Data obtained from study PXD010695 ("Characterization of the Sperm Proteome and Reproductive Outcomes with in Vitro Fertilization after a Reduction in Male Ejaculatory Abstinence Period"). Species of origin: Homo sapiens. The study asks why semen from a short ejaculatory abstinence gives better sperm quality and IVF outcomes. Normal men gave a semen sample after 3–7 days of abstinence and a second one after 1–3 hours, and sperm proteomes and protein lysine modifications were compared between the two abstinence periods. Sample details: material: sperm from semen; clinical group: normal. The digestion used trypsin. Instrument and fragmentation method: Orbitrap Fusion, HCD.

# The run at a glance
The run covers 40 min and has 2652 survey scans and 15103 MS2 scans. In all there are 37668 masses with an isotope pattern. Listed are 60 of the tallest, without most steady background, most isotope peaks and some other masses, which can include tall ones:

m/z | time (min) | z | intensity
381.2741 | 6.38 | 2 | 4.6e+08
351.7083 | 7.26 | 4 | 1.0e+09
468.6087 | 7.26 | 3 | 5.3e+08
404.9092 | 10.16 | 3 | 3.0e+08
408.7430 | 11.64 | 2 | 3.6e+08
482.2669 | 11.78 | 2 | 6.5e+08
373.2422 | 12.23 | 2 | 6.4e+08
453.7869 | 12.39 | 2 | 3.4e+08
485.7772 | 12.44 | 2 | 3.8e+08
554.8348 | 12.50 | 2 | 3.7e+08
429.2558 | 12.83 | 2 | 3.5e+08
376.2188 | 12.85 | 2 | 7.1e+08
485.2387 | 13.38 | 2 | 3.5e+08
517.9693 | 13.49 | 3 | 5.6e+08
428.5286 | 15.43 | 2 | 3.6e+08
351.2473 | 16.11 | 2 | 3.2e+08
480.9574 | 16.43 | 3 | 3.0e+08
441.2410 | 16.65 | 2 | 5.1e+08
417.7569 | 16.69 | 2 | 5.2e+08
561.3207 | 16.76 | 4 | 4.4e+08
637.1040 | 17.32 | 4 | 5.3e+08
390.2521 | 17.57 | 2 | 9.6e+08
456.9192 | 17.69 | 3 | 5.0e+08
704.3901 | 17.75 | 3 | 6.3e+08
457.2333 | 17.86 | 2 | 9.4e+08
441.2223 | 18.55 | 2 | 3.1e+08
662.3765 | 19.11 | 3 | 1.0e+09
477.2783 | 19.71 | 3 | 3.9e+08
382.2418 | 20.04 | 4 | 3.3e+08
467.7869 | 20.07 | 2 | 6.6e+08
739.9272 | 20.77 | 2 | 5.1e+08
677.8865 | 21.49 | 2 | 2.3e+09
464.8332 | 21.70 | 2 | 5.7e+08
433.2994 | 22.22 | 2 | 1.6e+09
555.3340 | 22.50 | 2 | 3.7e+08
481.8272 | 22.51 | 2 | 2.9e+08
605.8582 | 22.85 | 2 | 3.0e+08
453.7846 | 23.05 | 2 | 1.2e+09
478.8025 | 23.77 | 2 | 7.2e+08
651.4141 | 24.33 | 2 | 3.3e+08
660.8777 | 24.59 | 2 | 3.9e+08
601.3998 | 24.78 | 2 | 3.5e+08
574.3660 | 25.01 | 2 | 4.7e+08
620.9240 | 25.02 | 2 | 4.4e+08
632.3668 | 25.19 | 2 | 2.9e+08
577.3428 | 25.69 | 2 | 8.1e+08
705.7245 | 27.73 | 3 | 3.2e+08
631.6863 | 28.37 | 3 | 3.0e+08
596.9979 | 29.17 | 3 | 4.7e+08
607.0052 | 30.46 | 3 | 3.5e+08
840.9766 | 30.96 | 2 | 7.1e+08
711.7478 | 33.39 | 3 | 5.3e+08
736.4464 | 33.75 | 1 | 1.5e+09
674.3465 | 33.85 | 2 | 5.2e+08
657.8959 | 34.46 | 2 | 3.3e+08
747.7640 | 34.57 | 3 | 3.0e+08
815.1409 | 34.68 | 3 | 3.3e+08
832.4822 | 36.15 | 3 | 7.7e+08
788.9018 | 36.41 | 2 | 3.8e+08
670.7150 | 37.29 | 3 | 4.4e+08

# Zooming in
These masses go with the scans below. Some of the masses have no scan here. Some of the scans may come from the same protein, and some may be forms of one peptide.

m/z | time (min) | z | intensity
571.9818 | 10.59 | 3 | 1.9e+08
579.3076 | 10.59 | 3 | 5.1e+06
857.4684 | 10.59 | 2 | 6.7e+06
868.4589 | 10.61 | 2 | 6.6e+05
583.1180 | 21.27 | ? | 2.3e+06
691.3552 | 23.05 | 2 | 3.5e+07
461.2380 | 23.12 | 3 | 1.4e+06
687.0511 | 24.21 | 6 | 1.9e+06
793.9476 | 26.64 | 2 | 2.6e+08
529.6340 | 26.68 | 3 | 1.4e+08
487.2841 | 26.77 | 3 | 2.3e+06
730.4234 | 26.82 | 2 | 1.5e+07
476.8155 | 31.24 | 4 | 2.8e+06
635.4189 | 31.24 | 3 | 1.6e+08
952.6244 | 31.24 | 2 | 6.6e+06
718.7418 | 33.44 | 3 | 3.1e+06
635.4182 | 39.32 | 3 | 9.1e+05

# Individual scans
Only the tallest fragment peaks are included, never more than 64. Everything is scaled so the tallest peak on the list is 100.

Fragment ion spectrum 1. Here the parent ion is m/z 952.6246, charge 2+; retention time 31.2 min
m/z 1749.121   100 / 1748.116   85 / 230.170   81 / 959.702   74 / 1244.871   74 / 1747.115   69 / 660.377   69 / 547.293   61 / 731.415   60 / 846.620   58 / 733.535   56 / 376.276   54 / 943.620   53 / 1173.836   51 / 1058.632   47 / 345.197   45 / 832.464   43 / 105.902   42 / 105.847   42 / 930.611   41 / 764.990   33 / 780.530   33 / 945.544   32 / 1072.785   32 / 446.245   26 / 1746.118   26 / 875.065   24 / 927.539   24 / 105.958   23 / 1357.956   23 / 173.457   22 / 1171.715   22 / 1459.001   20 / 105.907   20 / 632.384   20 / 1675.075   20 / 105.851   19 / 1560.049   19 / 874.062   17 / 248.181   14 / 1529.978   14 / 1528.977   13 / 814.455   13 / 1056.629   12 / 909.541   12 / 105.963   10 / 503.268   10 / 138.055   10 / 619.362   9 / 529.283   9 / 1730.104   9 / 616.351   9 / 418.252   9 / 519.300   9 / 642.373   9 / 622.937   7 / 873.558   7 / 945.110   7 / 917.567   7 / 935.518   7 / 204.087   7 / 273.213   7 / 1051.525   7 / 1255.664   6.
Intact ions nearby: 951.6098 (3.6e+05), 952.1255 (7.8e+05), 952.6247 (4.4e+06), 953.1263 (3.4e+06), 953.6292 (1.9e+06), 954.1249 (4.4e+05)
Rank 1: [TMT6plex]-DTTIATILLK[TMT6plex]K[TMT6plex] 99%
Ion assignments:
m/z 1749.121   100 "none" / 1748.116   85 "none" / 230.170   81 "intact tag" / 959.702   74 "y4" / 1244.871   74 "y7" / 1747.115   69 "none" / 660.377   69 "b4" / 547.293   61 "b3" / 731.415   60 "b5" / 846.620   58 "y3" / 733.535   56 "y2" / 376.276   54 "y1" / 943.620   53 "p-18^2" / 1173.836   51 "y6" / 1058.632   47 "b8" / 345.197   45 "b1" / 832.464   43 "b6" / 105.902   42 "none" / 105.847   42 "none" / 930.611   41 "none" / 764.990   33 "b10^2" / 780.530   33 "y10^2" / 945.544   32 "b7" / 1072.785   32 "y5" / 446.245   26 "b2" / 1746.118   26 "none" / 875.065   24 "none" / 927.539   24 "b7-18" / 105.958   23 "none" / 1357.956   23 "y8" / 173.457   22 "none" / 1171.715   22 "b9" / 1459.001   20 "y9" / 105.907   20 "none" / 632.384   20 "a4" / 1675.075   20 "none" / 105.851   19 "none" / 1560.049   19 "y10" / 874.062   17 "none" / 248.181   14 "none" / 1529.978   14 "b10 isotope" / 1528.977   13 "b10" / 814.455   13 "b6-18" / 1056.629   12 "none" / 909.541   12 "none" / 105.963   10 "none" / 503.268   10 "none" / 138.055   10 "none" / 619.362   9 "none" / 529.283   9 "b3-18" / 1730.104   9 "none" / 616.351   9 "none" / 418.252   9 "a2" / 519.300   9 "a3" / 642.373   9 "b4-18" / 622.937   7 "y7^2" / 873.558   7 "none" / 945.110   7 "none" / 917.567   7 "none" / 935.518   7 "none" / 204.087   7 "none" / 273.213   7 "none" / 1051.525   7 "none" / 1255.664   6 "none".

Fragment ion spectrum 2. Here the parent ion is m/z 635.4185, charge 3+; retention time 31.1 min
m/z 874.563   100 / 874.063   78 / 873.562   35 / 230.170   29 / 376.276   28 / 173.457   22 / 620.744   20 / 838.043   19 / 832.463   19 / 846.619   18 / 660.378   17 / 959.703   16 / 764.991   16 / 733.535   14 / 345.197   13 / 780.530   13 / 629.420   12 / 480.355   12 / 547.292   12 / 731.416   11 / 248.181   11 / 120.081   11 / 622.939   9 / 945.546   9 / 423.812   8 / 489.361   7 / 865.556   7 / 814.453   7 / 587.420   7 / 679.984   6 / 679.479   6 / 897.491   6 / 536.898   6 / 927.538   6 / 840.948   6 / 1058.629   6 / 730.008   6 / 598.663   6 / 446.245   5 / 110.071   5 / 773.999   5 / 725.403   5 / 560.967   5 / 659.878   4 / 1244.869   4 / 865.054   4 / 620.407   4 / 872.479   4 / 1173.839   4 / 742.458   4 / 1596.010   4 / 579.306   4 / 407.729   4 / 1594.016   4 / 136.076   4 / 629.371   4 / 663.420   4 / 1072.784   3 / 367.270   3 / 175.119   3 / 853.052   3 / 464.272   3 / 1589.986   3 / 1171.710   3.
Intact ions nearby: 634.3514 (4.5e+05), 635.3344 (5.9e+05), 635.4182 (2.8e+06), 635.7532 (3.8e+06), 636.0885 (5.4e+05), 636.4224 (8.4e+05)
The same neutral mass as scan 1, at another charge and at about the same time. Shared peaks include that scan's y2, y3, y4, y5, y6, y7, y7^2 and y10^2.
Rank 1: [TMT6plex]-DTTIATILLK[TMT6plex]K[TMT6plex] 99%
Ion assignments:
m/z 874.563   100 "none" / 874.063   78 "none" / 873.562   35 "none" / 230.170   29 "intact tag" / 376.276   28 "y1" / 173.457   22 "none" / 620.744   20 "none" / 838.043   19 "none" / 832.463   19 "b6" / 846.619   18 "y3" / 660.378   17 "b4" / 959.703   16 "y4" / 764.991   16 "b10^2" / 733.535   14 "y2" / 345.197   13 "b1" / 780.530   13 "y10^2" / 629.420   12 "p-18^3" / 480.355   12 "y4^2" / 547.292   12 "b3" / 731.416   11 "b5" / 248.181   11 "none" / 120.081   11 "none" / 622.939   9 "y7^2" / 945.546   9 "b7" / 423.812   8 "y3^2" / 489.361   7 "none" / 865.556   7 "none" / 814.453   7 "b6-18" / 587.420   7 "y6^2" / 679.984   6 "y8^2 isotope" / 679.479   6 "y8^2" / 897.491   6 "none" / 536.898   6 "y5^2" / 927.538   6 "b7-18" / 840.948   6 "none" / 1058.629   6 "b8" / 730.008   6 "y9^2" / 598.663   6 "none" / 446.245   5 "b2" / 110.071   5 "none" / 773.999   5 "none" / 725.403   5 "none" / 560.967   5 "none" / 659.878   4 "none" / 1244.869   4 "y7" / 865.054   4 "none" / 620.407   4 "none" / 872.479   4 "none" / 1173.839   4 "y6" / 742.458   4 "none" / 1596.010   4 "none" / 579.306   4 "none" / 407.729   4 "none" / 1594.016   4 "none" / 136.076   4 "none" / 629.371   4 "none" / 663.420   4 "none" / 1072.784   3 "y5" / 367.270   3 "y2^2" / 175.119   3 "none" / 853.052   3 "none" / 464.272   3 "none" / 1589.986   3 "none" / 1171.710   3 "b9".

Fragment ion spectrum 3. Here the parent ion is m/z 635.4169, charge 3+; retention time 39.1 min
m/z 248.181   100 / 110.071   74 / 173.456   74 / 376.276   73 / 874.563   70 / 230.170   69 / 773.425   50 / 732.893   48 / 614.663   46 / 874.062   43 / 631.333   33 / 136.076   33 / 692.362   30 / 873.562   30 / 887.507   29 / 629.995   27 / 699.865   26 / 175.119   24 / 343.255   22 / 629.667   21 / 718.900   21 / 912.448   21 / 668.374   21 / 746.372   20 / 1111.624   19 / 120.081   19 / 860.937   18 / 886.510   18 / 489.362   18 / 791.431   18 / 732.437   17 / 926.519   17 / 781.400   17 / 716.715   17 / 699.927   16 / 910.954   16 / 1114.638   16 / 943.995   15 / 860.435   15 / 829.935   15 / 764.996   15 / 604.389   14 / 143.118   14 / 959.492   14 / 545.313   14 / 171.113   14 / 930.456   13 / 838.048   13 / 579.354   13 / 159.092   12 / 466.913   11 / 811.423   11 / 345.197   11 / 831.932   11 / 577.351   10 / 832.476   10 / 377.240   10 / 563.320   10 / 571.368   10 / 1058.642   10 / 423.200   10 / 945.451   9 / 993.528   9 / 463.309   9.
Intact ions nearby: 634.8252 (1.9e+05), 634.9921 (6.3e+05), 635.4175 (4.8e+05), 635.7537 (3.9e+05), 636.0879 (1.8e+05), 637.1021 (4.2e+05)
The same precursor as scan 2, but 8 min later. The peaks in common include that scan's b1, b6, b8, b10^2 and y1.
Rank 1: [TMT6plex]-DTTIATILLK[TMT6plex]K[TMT6plex] 50%; or [TMT6plex]-LEK[TMT6plex]K[TMT6plex]NDLK[TMT6plex] 10%; or something else 40%
Ion assignments (top candidate):
m/z 248.181   100 "none" / 110.071   74 "none" / 173.456   74 "none" / 376.276   73 "y1" / 874.563   70 "none" / 230.170   69 "intact tag" / 773.425   50 "none" / 732.893   48 "none" / 614.663   46 "none" / 874.062   43 "none" / 631.333   33 "none" / 136.076   33 "none" / 692.362   30 "none" / 873.562   30 "none" / 887.507   29 "none" / 629.995   27 "none" / 699.865   26 "none" / 175.119   24 "none" / 343.255   22 "none" / 629.667   21 "none" / 718.900   21 "none" / 912.448   21 "none" / 668.374   21 "none" / 746.372   20 "none" / 1111.624   19 "none" / 120.081   19 "none" / 860.937   18 "none" / 886.510   18 "none" / 489.362   18 "none" / 791.431   18 "none" / 732.437   17 "none" / 926.519   17 "none" / 781.400   17 "none" / 716.715   17 "none" / 699.927   16 "none" / 910.954   16 "none" / 1114.638   16 "none" / 943.995   15 "none" / 860.435   15 "none" / 829.935   15 "none" / 764.996   15 "b10^2" / 604.389   14 "none" / 143.118   14 "none" / 959.492   14 "none" / 545.313   14 "none" / 171.113   14 "none" / 930.456   13 "none" / 838.048   13 "none" / 579.354   13 "none" / 159.092   12 "none" / 466.913   11 "none" / 811.423   11 "none" / 345.197   11 "b1" / 831.932   11 "none" / 577.351   10 "none" / 832.476   10 "b6" / 377.240   10 "none" / 563.320   10 "none" / 571.368   10 "none" / 1058.642   10 "b8" / 423.200   10 "none" / 945.451   9 "none" / 993.528   9 "none" / 463.309   9 "none".

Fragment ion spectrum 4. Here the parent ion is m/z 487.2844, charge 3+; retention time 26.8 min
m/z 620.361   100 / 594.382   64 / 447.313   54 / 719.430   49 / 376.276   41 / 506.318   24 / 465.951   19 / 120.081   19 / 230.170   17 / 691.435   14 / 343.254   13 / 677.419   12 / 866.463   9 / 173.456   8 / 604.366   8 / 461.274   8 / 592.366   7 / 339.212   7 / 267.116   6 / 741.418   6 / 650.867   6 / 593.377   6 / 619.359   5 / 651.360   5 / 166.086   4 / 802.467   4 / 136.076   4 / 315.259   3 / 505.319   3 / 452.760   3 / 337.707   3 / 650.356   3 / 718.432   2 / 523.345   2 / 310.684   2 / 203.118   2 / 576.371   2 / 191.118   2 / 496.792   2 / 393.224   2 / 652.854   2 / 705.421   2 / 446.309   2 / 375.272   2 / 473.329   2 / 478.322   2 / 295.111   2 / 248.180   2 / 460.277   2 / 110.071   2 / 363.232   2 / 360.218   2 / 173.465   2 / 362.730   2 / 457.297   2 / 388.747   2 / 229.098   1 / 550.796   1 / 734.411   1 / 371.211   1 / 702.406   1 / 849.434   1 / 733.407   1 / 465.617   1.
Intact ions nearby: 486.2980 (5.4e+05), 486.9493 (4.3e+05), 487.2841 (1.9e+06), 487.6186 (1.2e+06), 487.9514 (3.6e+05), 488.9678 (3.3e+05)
Rank 1: [TMT6plex]-LYNVM[Oxidation]FAK[TMT6plex] 99%
Ion assignments:
m/z 620.361   100 "b3" / 594.382   64 "y3" / 447.313   54 "y2" / 719.430   49 "b4" / 376.276   41 "y1" / 506.318   24 "b2" / 465.951   19 "p-64^3" / 120.081   19 "immonium F" / 230.170   17 "intact tag" / 691.435   14 "a4" / 343.254   13 "b1" / 677.419   12 "y4-64" / 866.463   9 "b5" / 173.456   8 "none" / 604.366   8 "none" / 461.274   8 "none" / 592.366   7 "a3" / 339.212   7 "y4-64^2" / 267.116   6 "M[Oxidation]F-28 internal" / 741.418   6 "y4" / 650.867   6 "none" / 593.377   6 "none" / 619.359   5 "none" / 651.360   5 "none" / 166.086   4 "none" / 802.467   4 "b5-64" / 136.076   4 "immonium Y" / 315.259   3 "a1" / 505.319   3 "none" / 452.760   3 "none" / 337.707   3 "none" / 650.356   3 "none" / 718.432   2 "none" / 523.345   2 "none" / 310.684   2 "none" / 203.118   2 "none" / 576.371   2 "y3-18" / 191.118   2 "none" / 496.792   2 "none" / 393.224   2 "none" / 652.854   2 "none" / 705.421   2 "none" / 446.309   2 "none" / 375.272   2 "none" / 473.329   2 "none" / 478.322   2 "a2" / 295.111   2 "M[Oxidation]F internal" / 248.180   2 "none" / 460.277   2 "none" / 110.071   2 "none" / 363.232   2 "none" / 360.218   2 "none" / 173.465   2 "none" / 362.730   2 "none" / 457.297   2 "none" / 388.747   2 "none" / 229.098   1 "none" / 550.796   1 "none" / 734.411   1 "none" / 371.211   1 "y4^2" / 702.406   1 "b4-17" / 849.434   1 "b5-17" / 733.407   1 "none" / 465.617   1 "none".

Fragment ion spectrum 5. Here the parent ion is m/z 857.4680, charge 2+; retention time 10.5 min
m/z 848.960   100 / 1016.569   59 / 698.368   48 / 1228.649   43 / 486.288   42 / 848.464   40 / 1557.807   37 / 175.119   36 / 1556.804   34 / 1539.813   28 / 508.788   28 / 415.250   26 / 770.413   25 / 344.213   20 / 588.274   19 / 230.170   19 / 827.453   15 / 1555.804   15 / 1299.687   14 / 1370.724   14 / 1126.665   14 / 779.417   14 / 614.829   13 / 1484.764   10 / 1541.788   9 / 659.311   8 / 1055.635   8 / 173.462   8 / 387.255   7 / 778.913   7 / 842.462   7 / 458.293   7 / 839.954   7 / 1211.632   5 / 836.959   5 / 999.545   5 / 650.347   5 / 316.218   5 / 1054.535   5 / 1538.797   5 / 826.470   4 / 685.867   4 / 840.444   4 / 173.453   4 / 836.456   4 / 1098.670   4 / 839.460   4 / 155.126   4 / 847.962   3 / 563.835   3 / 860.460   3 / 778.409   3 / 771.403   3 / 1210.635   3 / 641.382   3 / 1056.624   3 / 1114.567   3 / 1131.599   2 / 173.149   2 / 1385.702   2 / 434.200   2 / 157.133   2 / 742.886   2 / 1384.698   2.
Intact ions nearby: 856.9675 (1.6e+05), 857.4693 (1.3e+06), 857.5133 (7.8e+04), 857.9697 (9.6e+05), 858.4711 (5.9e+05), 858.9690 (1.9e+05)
Rank 1: [TMT6plex]-NAAPDK[TMT6plex]APGSGDR 99%
Ion assignments:
m/z 848.960   100 "p-17^2" / 1016.569   59 "y8" / 698.368   48 "b5" / 1228.649   43 "y10" / 486.288   42 "b3" / 848.464   40 "p-18^2" / 1557.807   37 "none" / 175.119   36 "y1" / 1556.804   34 "none" / 1539.813   28 "b12" / 508.788   28 "y8^2" / 415.250   26 "b2" / 770.413   25 "b12^2" / 344.213   20 "b1" / 588.274   19 "y6" / 230.170   19 "intact tag" / 827.453   15 "none" / 1555.804   15 "none" / 1299.687   14 "y11" / 1370.724   14 "y12" / 1126.665   14 "b7" / 779.417   14 "none" / 614.829   13 "y10^2" / 1484.764   10 "none" / 1541.788   9 "none" / 659.311   8 "y7" / 1055.635   8 "b6" / 173.462   8 "none" / 387.255   7 "a2" / 778.913   7 "none" / 842.462   7 "none" / 458.293   7 "a3" / 839.954   7 "none" / 1211.632   5 "y10-17" / 836.959   5 "none" / 999.545   5 "y8-17" / 650.347   5 "y11^2" / 316.218   5 "a1" / 1054.535   5 "none" / 1538.797   5 "none" / 826.470   4 "none" / 685.867   4 "y12^2" / 840.444   4 "none" / 173.453   4 "none" / 836.456   4 "none" / 1098.670   4 "a7" / 839.460   4 "none" / 155.126   4 "none" / 847.962   3 "none" / 563.835   3 "b7^2" / 860.460   3 "none" / 778.409   3 "none" / 771.403   3 "none" / 1210.635   3 "y10-18" / 641.382   3 "APDK[TMT6plex] internal" / 1056.624   3 "none" / 1114.567   3 "y9-17" / 1131.599   2 "y9" / 173.149   2 "none" / 1385.702   2 "none" / 434.200   2 "y4" / 157.133   2 "none" / 742.886   2 "none" / 1384.698   2 "none".

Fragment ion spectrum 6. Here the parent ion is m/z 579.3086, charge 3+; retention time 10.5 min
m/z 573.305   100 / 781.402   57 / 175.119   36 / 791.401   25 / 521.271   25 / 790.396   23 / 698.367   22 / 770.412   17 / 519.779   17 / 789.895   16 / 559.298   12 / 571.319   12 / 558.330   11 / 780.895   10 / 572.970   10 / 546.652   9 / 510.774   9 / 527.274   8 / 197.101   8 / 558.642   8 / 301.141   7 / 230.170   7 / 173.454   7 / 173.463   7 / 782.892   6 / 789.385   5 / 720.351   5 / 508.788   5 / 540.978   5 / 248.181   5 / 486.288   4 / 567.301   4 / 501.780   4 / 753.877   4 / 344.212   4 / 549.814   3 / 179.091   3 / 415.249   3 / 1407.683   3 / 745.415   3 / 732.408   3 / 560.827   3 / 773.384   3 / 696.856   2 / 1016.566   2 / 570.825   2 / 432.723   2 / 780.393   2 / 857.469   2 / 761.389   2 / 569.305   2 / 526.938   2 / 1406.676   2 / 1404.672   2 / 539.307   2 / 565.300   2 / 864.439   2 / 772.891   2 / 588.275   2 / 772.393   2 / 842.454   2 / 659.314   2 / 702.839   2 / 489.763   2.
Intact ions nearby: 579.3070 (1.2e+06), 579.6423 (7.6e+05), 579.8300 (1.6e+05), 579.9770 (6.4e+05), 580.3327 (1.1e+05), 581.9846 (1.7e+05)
Against scan 5, this peptide measures about 21.98 Da heavier. Shared peaks include that scan's b1, b2, b3, y1, y6, y7, y8 and y8^2. Moved by the same mass, divided by the ion's charge: that scan's b5 to 720.35, b12^2 to 781.40, y12^2 to 696.86.
Rank 1: [TMT6plex]-NAAPDK[TMT6plex]APGSGDR + a sodium ion in place of a proton (+21.982 Da) (site open) 90%
Ion assignments:
m/z 573.305   100 "p-18^3" / 781.402   57 "b12^2" / 175.119   36 "y1" / 791.401   25 "none" / 521.271   25 "none" / 790.396   23 "none" / 698.367   22 "none" / 770.412   17 "none" / 519.779   17 "none" / 789.895   16 "none" / 559.298   12 "none" / 571.319   12 "none" / 558.330   11 "none" / 780.895   10 "none" / 572.970   10 "none" / 546.652   9 "none" / 510.774   9 "none" / 527.274   8 "none" / 197.101   8 "none" / 558.642   8 "none" / 301.141   7 "none" / 230.170   7 "intact tag" / 173.454   7 "none" / 173.463   7 "none" / 782.892   6 "none" / 789.385   5 "none" / 720.351   5 "b5" / 508.788   5 "y8^2" / 540.978   5 "none" / 248.181   5 "none" / 486.288   4 "b3" / 567.301   4 "none" / 501.780   4 "none" / 753.877   4 "none" / 344.212   4 "b1" / 549.814   3 "none" / 179.091   3 "none" / 415.249   3 "b2" / 1407.683   3 "none" / 745.415   3 "none" / 732.408   3 "none" / 560.827   3 "none" / 773.384   3 "none" / 696.856   2 "y12^2" / 1016.566   2 "y8" / 570.825   2 "none" / 432.723   2 "none" / 780.393   2 "none" / 857.469   2 "none" / 761.389   2 "none" / 569.305   2 "none" / 526.938   2 "none" / 1406.676   2 "none" / 1404.672   2 "none" / 539.307   2 "b6^2" / 565.300   2 "none" / 864.439   2 "none" / 772.891   2 "b12-17^2" / 588.275   2 "y6" / 772.393   2 "b12-18^2" / 842.454   2 "none" / 659.314   2 "y7" / 702.839   2 "none" / 489.763   2 "none".

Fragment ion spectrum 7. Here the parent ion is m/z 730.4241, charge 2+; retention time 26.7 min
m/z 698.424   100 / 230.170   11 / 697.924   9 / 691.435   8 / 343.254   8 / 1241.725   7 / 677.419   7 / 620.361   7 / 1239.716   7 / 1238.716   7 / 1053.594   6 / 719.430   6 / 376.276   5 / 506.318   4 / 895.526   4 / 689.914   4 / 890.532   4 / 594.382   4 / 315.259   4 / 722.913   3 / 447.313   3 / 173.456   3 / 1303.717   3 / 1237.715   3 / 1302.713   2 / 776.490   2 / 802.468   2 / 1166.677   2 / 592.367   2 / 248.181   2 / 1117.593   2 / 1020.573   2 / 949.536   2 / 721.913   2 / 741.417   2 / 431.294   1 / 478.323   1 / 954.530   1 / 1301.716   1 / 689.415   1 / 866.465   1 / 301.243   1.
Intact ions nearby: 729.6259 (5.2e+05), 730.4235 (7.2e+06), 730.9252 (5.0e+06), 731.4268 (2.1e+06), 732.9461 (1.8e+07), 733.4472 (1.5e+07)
The same neutral mass as scan 4, in a different charge state and at about the same time. Recurring here: scan 4's b2, b3, b4, b5, y1, y2, y3 and y4.
Rank 1: [TMT6plex]-LYNVM[Oxidation]FAK[TMT6plex] 99%
Ion assignments:
m/z 698.424   100 "p-64^2" / 230.170   11 "intact tag" / 697.924   9 "none" / 691.435   8 "a4" / 343.254   8 "b1" / 1241.725   7 "none" / 677.419   7 "y4-64" / 620.361   7 "b3" / 1239.716   7 "none" / 1238.716   7 "none" / 1053.594   6 "y7-64" / 719.430   6 "b4" / 376.276   5 "y1" / 506.318   4 "b2" / 895.526   4 "none" / 689.914   4 "none" / 890.532   4 "y6-64" / 594.382   4 "y3" / 315.259   4 "a1" / 722.913   3 "none" / 447.313   3 "y2" / 173.456   3 "none" / 1303.717   3 "none" / 1237.715   3 "none" / 1302.713   2 "none" / 776.490   2 "y5-64" / 802.468   2 "b5-64" / 1166.677   2 "none" / 592.367   2 "a3" / 248.181   2 "none" / 1117.593   2 "y7" / 1020.573   2 "b7-64" / 949.536   2 "b6-64" / 721.913   2 "p-17^2" / 741.417   2 "y4" / 431.294   1 "none" / 478.323   1 "a2" / 954.530   1 "y6" / 1301.716   1 "none" / 689.415   1 "none" / 866.465   1 "b5" / 301.243   1 "none".

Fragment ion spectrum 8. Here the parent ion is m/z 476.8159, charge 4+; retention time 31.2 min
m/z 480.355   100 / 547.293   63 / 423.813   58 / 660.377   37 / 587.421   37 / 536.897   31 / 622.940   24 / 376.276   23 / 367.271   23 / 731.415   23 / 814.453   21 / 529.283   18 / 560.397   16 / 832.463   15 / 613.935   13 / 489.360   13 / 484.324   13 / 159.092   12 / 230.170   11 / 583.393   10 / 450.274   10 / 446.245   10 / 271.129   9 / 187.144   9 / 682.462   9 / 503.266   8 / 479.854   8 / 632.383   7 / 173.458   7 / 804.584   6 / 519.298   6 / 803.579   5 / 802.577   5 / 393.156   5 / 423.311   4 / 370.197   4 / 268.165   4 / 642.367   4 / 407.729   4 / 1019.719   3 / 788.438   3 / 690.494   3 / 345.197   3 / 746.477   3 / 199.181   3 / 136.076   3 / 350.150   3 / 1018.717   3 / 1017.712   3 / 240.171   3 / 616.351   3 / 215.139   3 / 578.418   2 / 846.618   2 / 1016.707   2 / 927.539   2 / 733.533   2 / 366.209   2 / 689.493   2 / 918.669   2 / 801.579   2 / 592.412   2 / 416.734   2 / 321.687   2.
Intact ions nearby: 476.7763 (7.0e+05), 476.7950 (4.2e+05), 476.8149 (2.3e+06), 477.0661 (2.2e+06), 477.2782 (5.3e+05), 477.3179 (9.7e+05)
The same neutral mass as scan 1, in a different charge state and at about the same time. The peaks in common include scan 1's b3, b4, b5, b6, y1, y2, y3 and y7^2.
Rank 1: [TMT6plex]-DTTIATILLK[TMT6plex]K[TMT6plex] 99%
Ion assignments:
m/z 480.355   100 "y4^2" / 547.293   63 "b3" / 423.813   58 "y3^2" / 660.377   37 "b4" / 587.421   37 "y6^2" / 536.897   31 "y5^2" / 622.940   24 "y7^2" / 376.276   23 "y1" / 367.271   23 "y2^2" / 731.415   23 "b5" / 814.453   21 "b6-18" / 529.283   18 "b3-18" / 560.397   16 "none" / 832.463   15 "b6" / 613.935   13 "y7-18^2" / 489.360   13 "none" / 484.324   13 "none" / 159.092   12 "none" / 230.170   11 "intact tag" / 583.393   10 "none" / 450.274   10 "none" / 446.245   10 "b2" / 271.129   9 "none" / 187.144   9 "TI-28 internal" / 682.462   9 "none" / 503.266   8 "none" / 479.854   8 "none" / 632.383   7 "a4" / 173.458   7 "none" / 804.584   6 "none" / 519.298   6 "a3" / 803.579   5 "none" / 802.577   5 "none" / 393.156   5 "none" / 423.311   4 "none" / 370.197   4 "none" / 268.165   4 "none" / 642.367   4 "b4-18" / 407.729   4 "none" / 1019.719   3 "none" / 788.438   3 "none" / 690.494   3 "none" / 345.197   3 "b1" / 746.477   3 "none" / 199.181   3 "none" / 136.076   3 "none" / 350.150   3 "none" / 1018.717   3 "none" / 1017.712   3 "none" / 240.171   3 "none" / 616.351   3 "none" / 215.139   3 "TI internal" / 578.418   2 "y6-18^2" / 846.618   2 "y3" / 1016.707   2 "none" / 927.539   2 "b7-18" / 733.533   2 "y2" / 366.209   2 "none" / 689.493   2 "none" / 918.669   2 "none" / 801.579   2 "none" / 592.412   2 "none" / 416.734   2 "none" / 321.687   2 "none".

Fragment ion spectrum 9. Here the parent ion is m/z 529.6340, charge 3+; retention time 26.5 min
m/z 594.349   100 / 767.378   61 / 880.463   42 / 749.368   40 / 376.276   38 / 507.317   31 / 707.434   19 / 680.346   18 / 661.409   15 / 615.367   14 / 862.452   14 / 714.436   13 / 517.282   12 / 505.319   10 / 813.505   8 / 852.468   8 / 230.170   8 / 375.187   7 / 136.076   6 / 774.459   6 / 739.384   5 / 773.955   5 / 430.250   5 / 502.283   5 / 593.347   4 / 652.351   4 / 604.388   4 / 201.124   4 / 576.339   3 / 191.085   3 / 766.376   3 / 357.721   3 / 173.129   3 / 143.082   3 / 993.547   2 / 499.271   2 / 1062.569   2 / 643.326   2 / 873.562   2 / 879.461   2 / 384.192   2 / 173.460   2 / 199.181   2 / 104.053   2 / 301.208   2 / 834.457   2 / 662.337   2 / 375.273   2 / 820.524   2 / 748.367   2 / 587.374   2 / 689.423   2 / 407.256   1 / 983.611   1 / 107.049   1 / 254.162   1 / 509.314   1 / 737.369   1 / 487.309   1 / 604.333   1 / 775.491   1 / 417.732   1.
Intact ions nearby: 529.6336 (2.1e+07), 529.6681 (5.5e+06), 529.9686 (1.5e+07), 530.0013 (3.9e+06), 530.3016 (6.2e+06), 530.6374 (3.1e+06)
Rank 1: [TMT6plex]-AESYSLISMK[TMT6plex] 99%
Ion assignments:
m/z 594.349   100 "y3" / 767.378   61 "b5" / 880.463   42 "b6" / 749.368   40 "b5-18" / 376.276   38 "y1" / 507.317   31 "y2" / 707.434   19 "y4" / 680.346   18 "b4" / 661.409   15 "none" / 615.367   14 "none" / 862.452   14 "b6-18" / 714.436   13 "none" / 517.282   12 "b3" / 505.319   10 "none" / 813.505   8 "none" / 852.468   8 "a6" / 230.170   8 "intact tag" / 375.187   7 "none" / 136.076   6 "immonium Y" / 774.459   6 "none" / 739.384   5 "a5" / 773.955   5 "none" / 430.250   5 "b2" / 502.283   5 "none" / 593.347   4 "none" / 652.351   4 "a4" / 604.388   4 "none" / 201.124   4 "SL internal" / 576.339   3 "y3-18" / 191.085   3 "none" / 766.376   3 "none" / 357.721   3 "none" / 173.129   3 "SL-28 internal" / 143.082   3 "none" / 993.547   2 "b7" / 499.271   2 "b3-18" / 1062.569   2 "b8-18" / 643.326   2 "none" / 873.562   2 "none" / 879.461   2 "none" / 384.192   2 "none" / 173.460   2 "none" / 199.181   2 "none" / 104.053   2 "immonium M" / 301.208   2 "b1" / 834.457   2 "none" / 662.337   2 "b4-18" / 375.273   2 "none" / 820.524   2 "y5" / 748.367   2 "none" / 587.374   2 "none" / 689.423   2 "y4-18" / 407.256   1 "none" / 983.611   1 "none" / 107.049   1 "none" / 254.162   1 "y2^2" / 509.314   1 "none" / 737.369   1 "none" / 487.309   1 "none" / 604.333   1 "none" / 775.491   1 "none" / 417.732   1 "none".
Probable co-eluting peptide: [TMT6plex]-GTNIVVLGVEK[TMT6plex], 3+, precursor 529.67. Ions: 502.28: b3 | 505.32: y2 | 604.39: y3 | 615.37: b4 | 661.41: y4 | 714.44: b5 | 813.51: b6 | 873.56: y6 | 983.61: b8

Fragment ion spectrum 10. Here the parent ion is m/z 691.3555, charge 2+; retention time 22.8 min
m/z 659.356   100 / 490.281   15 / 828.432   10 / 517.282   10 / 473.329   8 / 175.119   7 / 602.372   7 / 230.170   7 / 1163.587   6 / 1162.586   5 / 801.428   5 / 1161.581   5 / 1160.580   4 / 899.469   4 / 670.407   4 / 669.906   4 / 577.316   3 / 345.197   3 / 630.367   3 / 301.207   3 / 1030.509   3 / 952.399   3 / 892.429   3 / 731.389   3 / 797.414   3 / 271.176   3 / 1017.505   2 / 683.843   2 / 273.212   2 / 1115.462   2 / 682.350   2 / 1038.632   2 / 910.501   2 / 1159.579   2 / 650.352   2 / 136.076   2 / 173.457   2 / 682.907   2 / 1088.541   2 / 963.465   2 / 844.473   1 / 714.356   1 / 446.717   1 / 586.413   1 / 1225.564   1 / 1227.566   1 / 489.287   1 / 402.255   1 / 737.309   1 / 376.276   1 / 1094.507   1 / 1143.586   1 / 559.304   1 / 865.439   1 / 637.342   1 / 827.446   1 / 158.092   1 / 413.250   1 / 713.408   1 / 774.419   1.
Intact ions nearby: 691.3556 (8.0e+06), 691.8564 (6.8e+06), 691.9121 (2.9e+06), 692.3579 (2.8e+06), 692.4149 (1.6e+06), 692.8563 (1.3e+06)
Rank 1: [TMT6plex]-ATDIM[Oxidation]DAMLR 99%
Ion assignments:
m/z 659.356   100 "p-64^2" / 490.281   15 "y4" / 828.432   10 "b6-64" / 517.282   10 "b3" / 473.329   8 "none" / 175.119   7 "y1" / 602.372   7 "a4" / 230.170   7 "intact tag" / 1163.587   6 "none" / 1162.586   5 "none" / 801.428   5 "y7-64" / 1161.581   5 "none" / 1160.580   4 "none" / 899.469   4 "b7-64" / 670.407   4 "none" / 669.906   4 "none" / 577.316   3 "none" / 345.197   3 "none" / 630.367   3 "b4" / 301.207   3 "b1" / 1030.509   3 "b8-64" / 952.399   3 "none" / 892.429   3 "b6" / 731.389   3 "none" / 797.414   3 "none" / 271.176   3 "y2-17" / 1017.505   2 "y9-64" / 683.843   2 "none" / 273.212   2 "a1" / 1115.462   2 "none" / 682.350   2 "p-18^2" / 1038.632   2 "none" / 910.501   2 "none" / 1159.579   2 "none" / 650.352   2 "none" / 136.076   2 "none" / 173.457   2 "none" / 682.907   2 "none" / 1088.541   2 "none" / 963.465   2 "b7" / 844.473   1 "none" / 714.356   1 "none" / 446.717   1 "none" / 586.413   1 "none" / 1225.564   1 "none" / 1227.566   1 "none" / 489.287   1 "a3" / 402.255   1 "b2" / 737.309   1 "none" / 376.276   1 "none" / 1094.507   1 "b8" / 1143.586   1 "b9-64" / 559.304   1 "none" / 865.439   1 "none" / 637.342   1 "none" / 827.446   1 "none" / 158.092   1 "y1-17" / 413.250   1 "none" / 713.408   1 "b5-64" / 774.419   1 "none".
Probable co-eluting peptide: [TMT6plex]-DPFAHLPK[TMT6plex], 2+, precursor 691.91. Ions: 376.28: y1 | 473.33: y2 | 586.41: y3 | 797.41: b5 | 910.50: b6 | 1038.63: y7

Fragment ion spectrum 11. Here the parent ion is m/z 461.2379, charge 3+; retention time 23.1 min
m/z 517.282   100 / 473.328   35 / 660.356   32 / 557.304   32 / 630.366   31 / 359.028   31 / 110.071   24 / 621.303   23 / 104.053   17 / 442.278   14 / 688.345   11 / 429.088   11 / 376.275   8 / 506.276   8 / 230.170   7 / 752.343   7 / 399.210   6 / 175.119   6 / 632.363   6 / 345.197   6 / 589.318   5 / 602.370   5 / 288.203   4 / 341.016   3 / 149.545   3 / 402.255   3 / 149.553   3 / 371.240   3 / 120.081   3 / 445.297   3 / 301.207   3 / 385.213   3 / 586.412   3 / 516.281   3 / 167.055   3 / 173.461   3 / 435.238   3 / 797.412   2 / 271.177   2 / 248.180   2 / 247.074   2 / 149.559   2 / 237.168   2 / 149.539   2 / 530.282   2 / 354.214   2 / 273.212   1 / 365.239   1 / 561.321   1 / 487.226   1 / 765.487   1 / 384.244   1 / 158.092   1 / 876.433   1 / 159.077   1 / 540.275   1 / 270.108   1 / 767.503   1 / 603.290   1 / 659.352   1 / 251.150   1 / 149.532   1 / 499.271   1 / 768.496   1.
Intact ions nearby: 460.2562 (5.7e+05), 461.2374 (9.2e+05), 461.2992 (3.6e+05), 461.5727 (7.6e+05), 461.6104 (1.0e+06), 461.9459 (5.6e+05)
Same neutral mass as scan 10, at another charge and at about the same time. A modification may sit on another residue here, which would move the fragments between the two sites. Shared peaks include that scan's b1, b2, b3, b4 and y1.
Rank 1: [TMT6plex]-ATDIMDAM[Oxidation]LR 99%
Ion assignments:
m/z 517.282   100 "b3" / 473.328   35 "none" / 660.356   32 "none" / 557.304   32 "y5-64" / 630.366   31 "b4" / 359.028   31 "none" / 110.071   24 "none" / 621.303   23 "y5" / 104.053   17 "immonium M" / 442.278   14 "y4-64" / 688.345   11 "y6-64" / 429.088   11 "none" / 376.275   8 "none" / 506.276   8 "y4" / 230.170   7 "intact tag" / 752.343   7 "y6" / 399.210   6 "none" / 175.119   6 "y1" / 632.363   6 "none" / 345.197   6 "none" / 589.318   5 "none" / 602.370   5 "a4" / 288.203   4 "y2" / 341.016   3 "none" / 149.545   3 "none" / 402.255   3 "b2" / 149.553   3 "none" / 371.240   3 "y3-64" / 120.081   3 "none" / 445.297   3 "none" / 301.207   3 "b1" / 385.213   3 "none" / 586.412   3 "none" / 516.281   3 "none" / 167.055   3 "none" / 173.461   3 "none" / 435.238   3 "y3" / 797.412   2 "none" / 271.177   2 "y2-17" / 248.180   2 "none" / 247.074   2 "MD internal" / 149.559   2 "none" / 237.168   2 "none" / 149.539   2 "none" / 530.282   2 "none" / 354.214   2 "none" / 273.212   1 "a1" / 365.239   1 "none" / 561.321   1 "none" / 487.226   1 "none" / 765.487   1 "none" / 384.244   1 "b2-18" / 158.092   1 "y1-17" / 876.433   1 "b6" / 159.077   1 "none" / 540.275   1 "none" / 270.108   1 "none" / 767.503   1 "none" / 603.290   1 "y5-18" / 659.352   1 "none" / 251.150   1 "none" / 149.532   1 "none" / 499.271   1 "b3-18" / 768.496   1 "none".
Probable co-eluting peptide: [TMT6plex]-DPFAHLPK[TMT6plex], 3+, precursor 461.61. Ions: 376.28: y1 | 473.33: y2 | 586.41: y3 | 589.32: b3 | 660.36: b4 | 797.41: b5

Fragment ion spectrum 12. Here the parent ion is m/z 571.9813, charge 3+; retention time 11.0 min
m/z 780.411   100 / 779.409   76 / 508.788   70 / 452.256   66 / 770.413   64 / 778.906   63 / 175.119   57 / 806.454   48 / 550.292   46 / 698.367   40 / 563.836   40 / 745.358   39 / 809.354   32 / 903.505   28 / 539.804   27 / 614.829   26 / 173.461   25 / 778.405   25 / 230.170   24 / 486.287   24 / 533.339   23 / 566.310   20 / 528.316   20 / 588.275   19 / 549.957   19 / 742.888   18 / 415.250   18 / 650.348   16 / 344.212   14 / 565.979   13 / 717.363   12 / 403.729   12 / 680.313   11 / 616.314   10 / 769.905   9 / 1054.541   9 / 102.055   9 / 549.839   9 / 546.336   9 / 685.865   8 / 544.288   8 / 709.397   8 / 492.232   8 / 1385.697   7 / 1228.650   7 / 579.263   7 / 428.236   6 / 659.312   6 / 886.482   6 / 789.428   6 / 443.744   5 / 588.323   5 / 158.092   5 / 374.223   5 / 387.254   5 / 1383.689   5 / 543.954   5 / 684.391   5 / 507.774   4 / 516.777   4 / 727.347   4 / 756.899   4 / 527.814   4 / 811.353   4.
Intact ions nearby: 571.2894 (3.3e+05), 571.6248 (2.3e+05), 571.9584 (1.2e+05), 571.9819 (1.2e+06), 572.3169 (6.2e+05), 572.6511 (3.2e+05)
The same neutral mass as scan 5, at another charge. Shared peaks include scan 5's y1, y6, y7, y8^2, y10, y10^2, y11^2 and y12^2.
Rank 1: [TMT6plex]-NAAPDK[TMT6plex]APGSGDR 99%
Ion assignments:
m/z 780.411   100 "none" / 779.409   76 "none" / 508.788   70 "y8^2" / 452.256   66 "none" / 770.413   64 "b12^2" / 778.906   63 "none" / 175.119   57 "y1" / 806.454   48 "none" / 550.292   46 "none" / 698.367   40 "b5" / 563.836   40 "b7^2" / 745.358   39 "none" / 809.354   32 "none" / 903.505   28 "none" / 539.804   27 "none" / 614.829   26 "y10^2" / 173.461   25 "none" / 778.405   25 "none" / 230.170   24 "intact tag" / 486.287   24 "b3" / 533.339   23 "none" / 566.310   20 "p-18^3 isotope" / 528.316   20 "b6^2" / 588.275   19 "y6" / 549.957   19 "none" / 742.888   18 "none" / 415.250   18 "b2" / 650.348   16 "y11^2" / 344.212   14 "b1" / 565.979   13 "p-18^3" / 717.363   12 "none" / 403.729   12 "none" / 680.313   11 "none" / 616.314   10 "none" / 769.905   9 "none" / 1054.541   9 "none" / 102.055   9 "none" / 549.839   9 "none" / 546.336   9 "none" / 685.865   8 "y12^2" / 544.288   8 "none" / 709.397   8 "none" / 492.232   8 "none" / 1385.697   7 "none" / 1228.650   7 "y10" / 579.263   7 "none" / 428.236   6 "none" / 659.312   6 "y7" / 886.482   6 "none" / 789.428   6 "none" / 443.744   5 "none" / 588.323   5 "none" / 158.092   5 "y1-17" / 374.223   5 "none" / 387.254   5 "a2" / 1383.689   5 "none" / 543.954   5 "none" / 684.391   5 "b10^2" / 507.774   4 "none" / 516.777   4 "none" / 727.347   4 "none" / 756.899   4 "none" / 527.814   4 "none" / 811.353   4 "none".

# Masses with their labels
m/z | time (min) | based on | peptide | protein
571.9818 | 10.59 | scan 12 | [TMT6plex]-NAAPDK[TMT6plex]APGSGDR | AKAP3
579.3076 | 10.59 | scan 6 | [TMT6plex]-NAAPDK[TMT6plex]APGSGDR and a sodium ion in place of a proton (+21.982 Da), position not fixed by the fragments | AKAP3
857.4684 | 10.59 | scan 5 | [TMT6plex]-NAAPDK[TMT6plex]APGSGDR | AKAP3
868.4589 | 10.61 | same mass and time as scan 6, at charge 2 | [TMT6plex]-NAAPDK[TMT6plex]APGSGDR with a sodium ion in place of a proton (+21.982 Da); the site is not settled | AKAP3
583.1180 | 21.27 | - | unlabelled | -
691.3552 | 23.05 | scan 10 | [TMT6plex]-ATDIM[Oxidation]DAMLR | AKAP3
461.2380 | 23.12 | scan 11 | [TMT6plex]-ATDIMDAM[Oxidation]LR | AKAP3
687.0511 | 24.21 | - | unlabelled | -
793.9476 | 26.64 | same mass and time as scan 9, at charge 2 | [TMT6plex]-AESYSLISMK[TMT6plex] | AKAP3
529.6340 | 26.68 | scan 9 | [TMT6plex]-AESYSLISMK[TMT6plex] | AKAP3
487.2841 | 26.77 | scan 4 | [TMT6plex]-LYNVM[Oxidation]FAK[TMT6plex] | AKAP3
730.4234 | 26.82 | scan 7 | [TMT6plex]-LYNVM[Oxidation]FAK[TMT6plex] | AKAP3
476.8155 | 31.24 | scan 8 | [TMT6plex]-DTTIATILLK[TMT6plex]K[TMT6plex] | AKAP3
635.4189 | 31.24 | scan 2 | [TMT6plex]-DTTIATILLK[TMT6plex]K[TMT6plex] | AKAP3
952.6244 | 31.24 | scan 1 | [TMT6plex]-DTTIATILLK[TMT6plex]K[TMT6plex] | AKAP3
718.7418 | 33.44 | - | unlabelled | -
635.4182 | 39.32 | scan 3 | [TMT6plex]-DTTIATILLK[TMT6plex]K[TMT6plex] (uncertain) | AKAP3, if the peptide is right

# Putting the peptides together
- Scans 1, 2, 4, 5, 6, 7, 8, 9, 10, 11 and 12: 5 peptides of A-kinase anchor protein 3 (AKAP3, O75969). These scans cover residues 189-201, 310-320, 370-379, 381-388 and 401-410 of its 853 residues. Scan 3 may belong here too.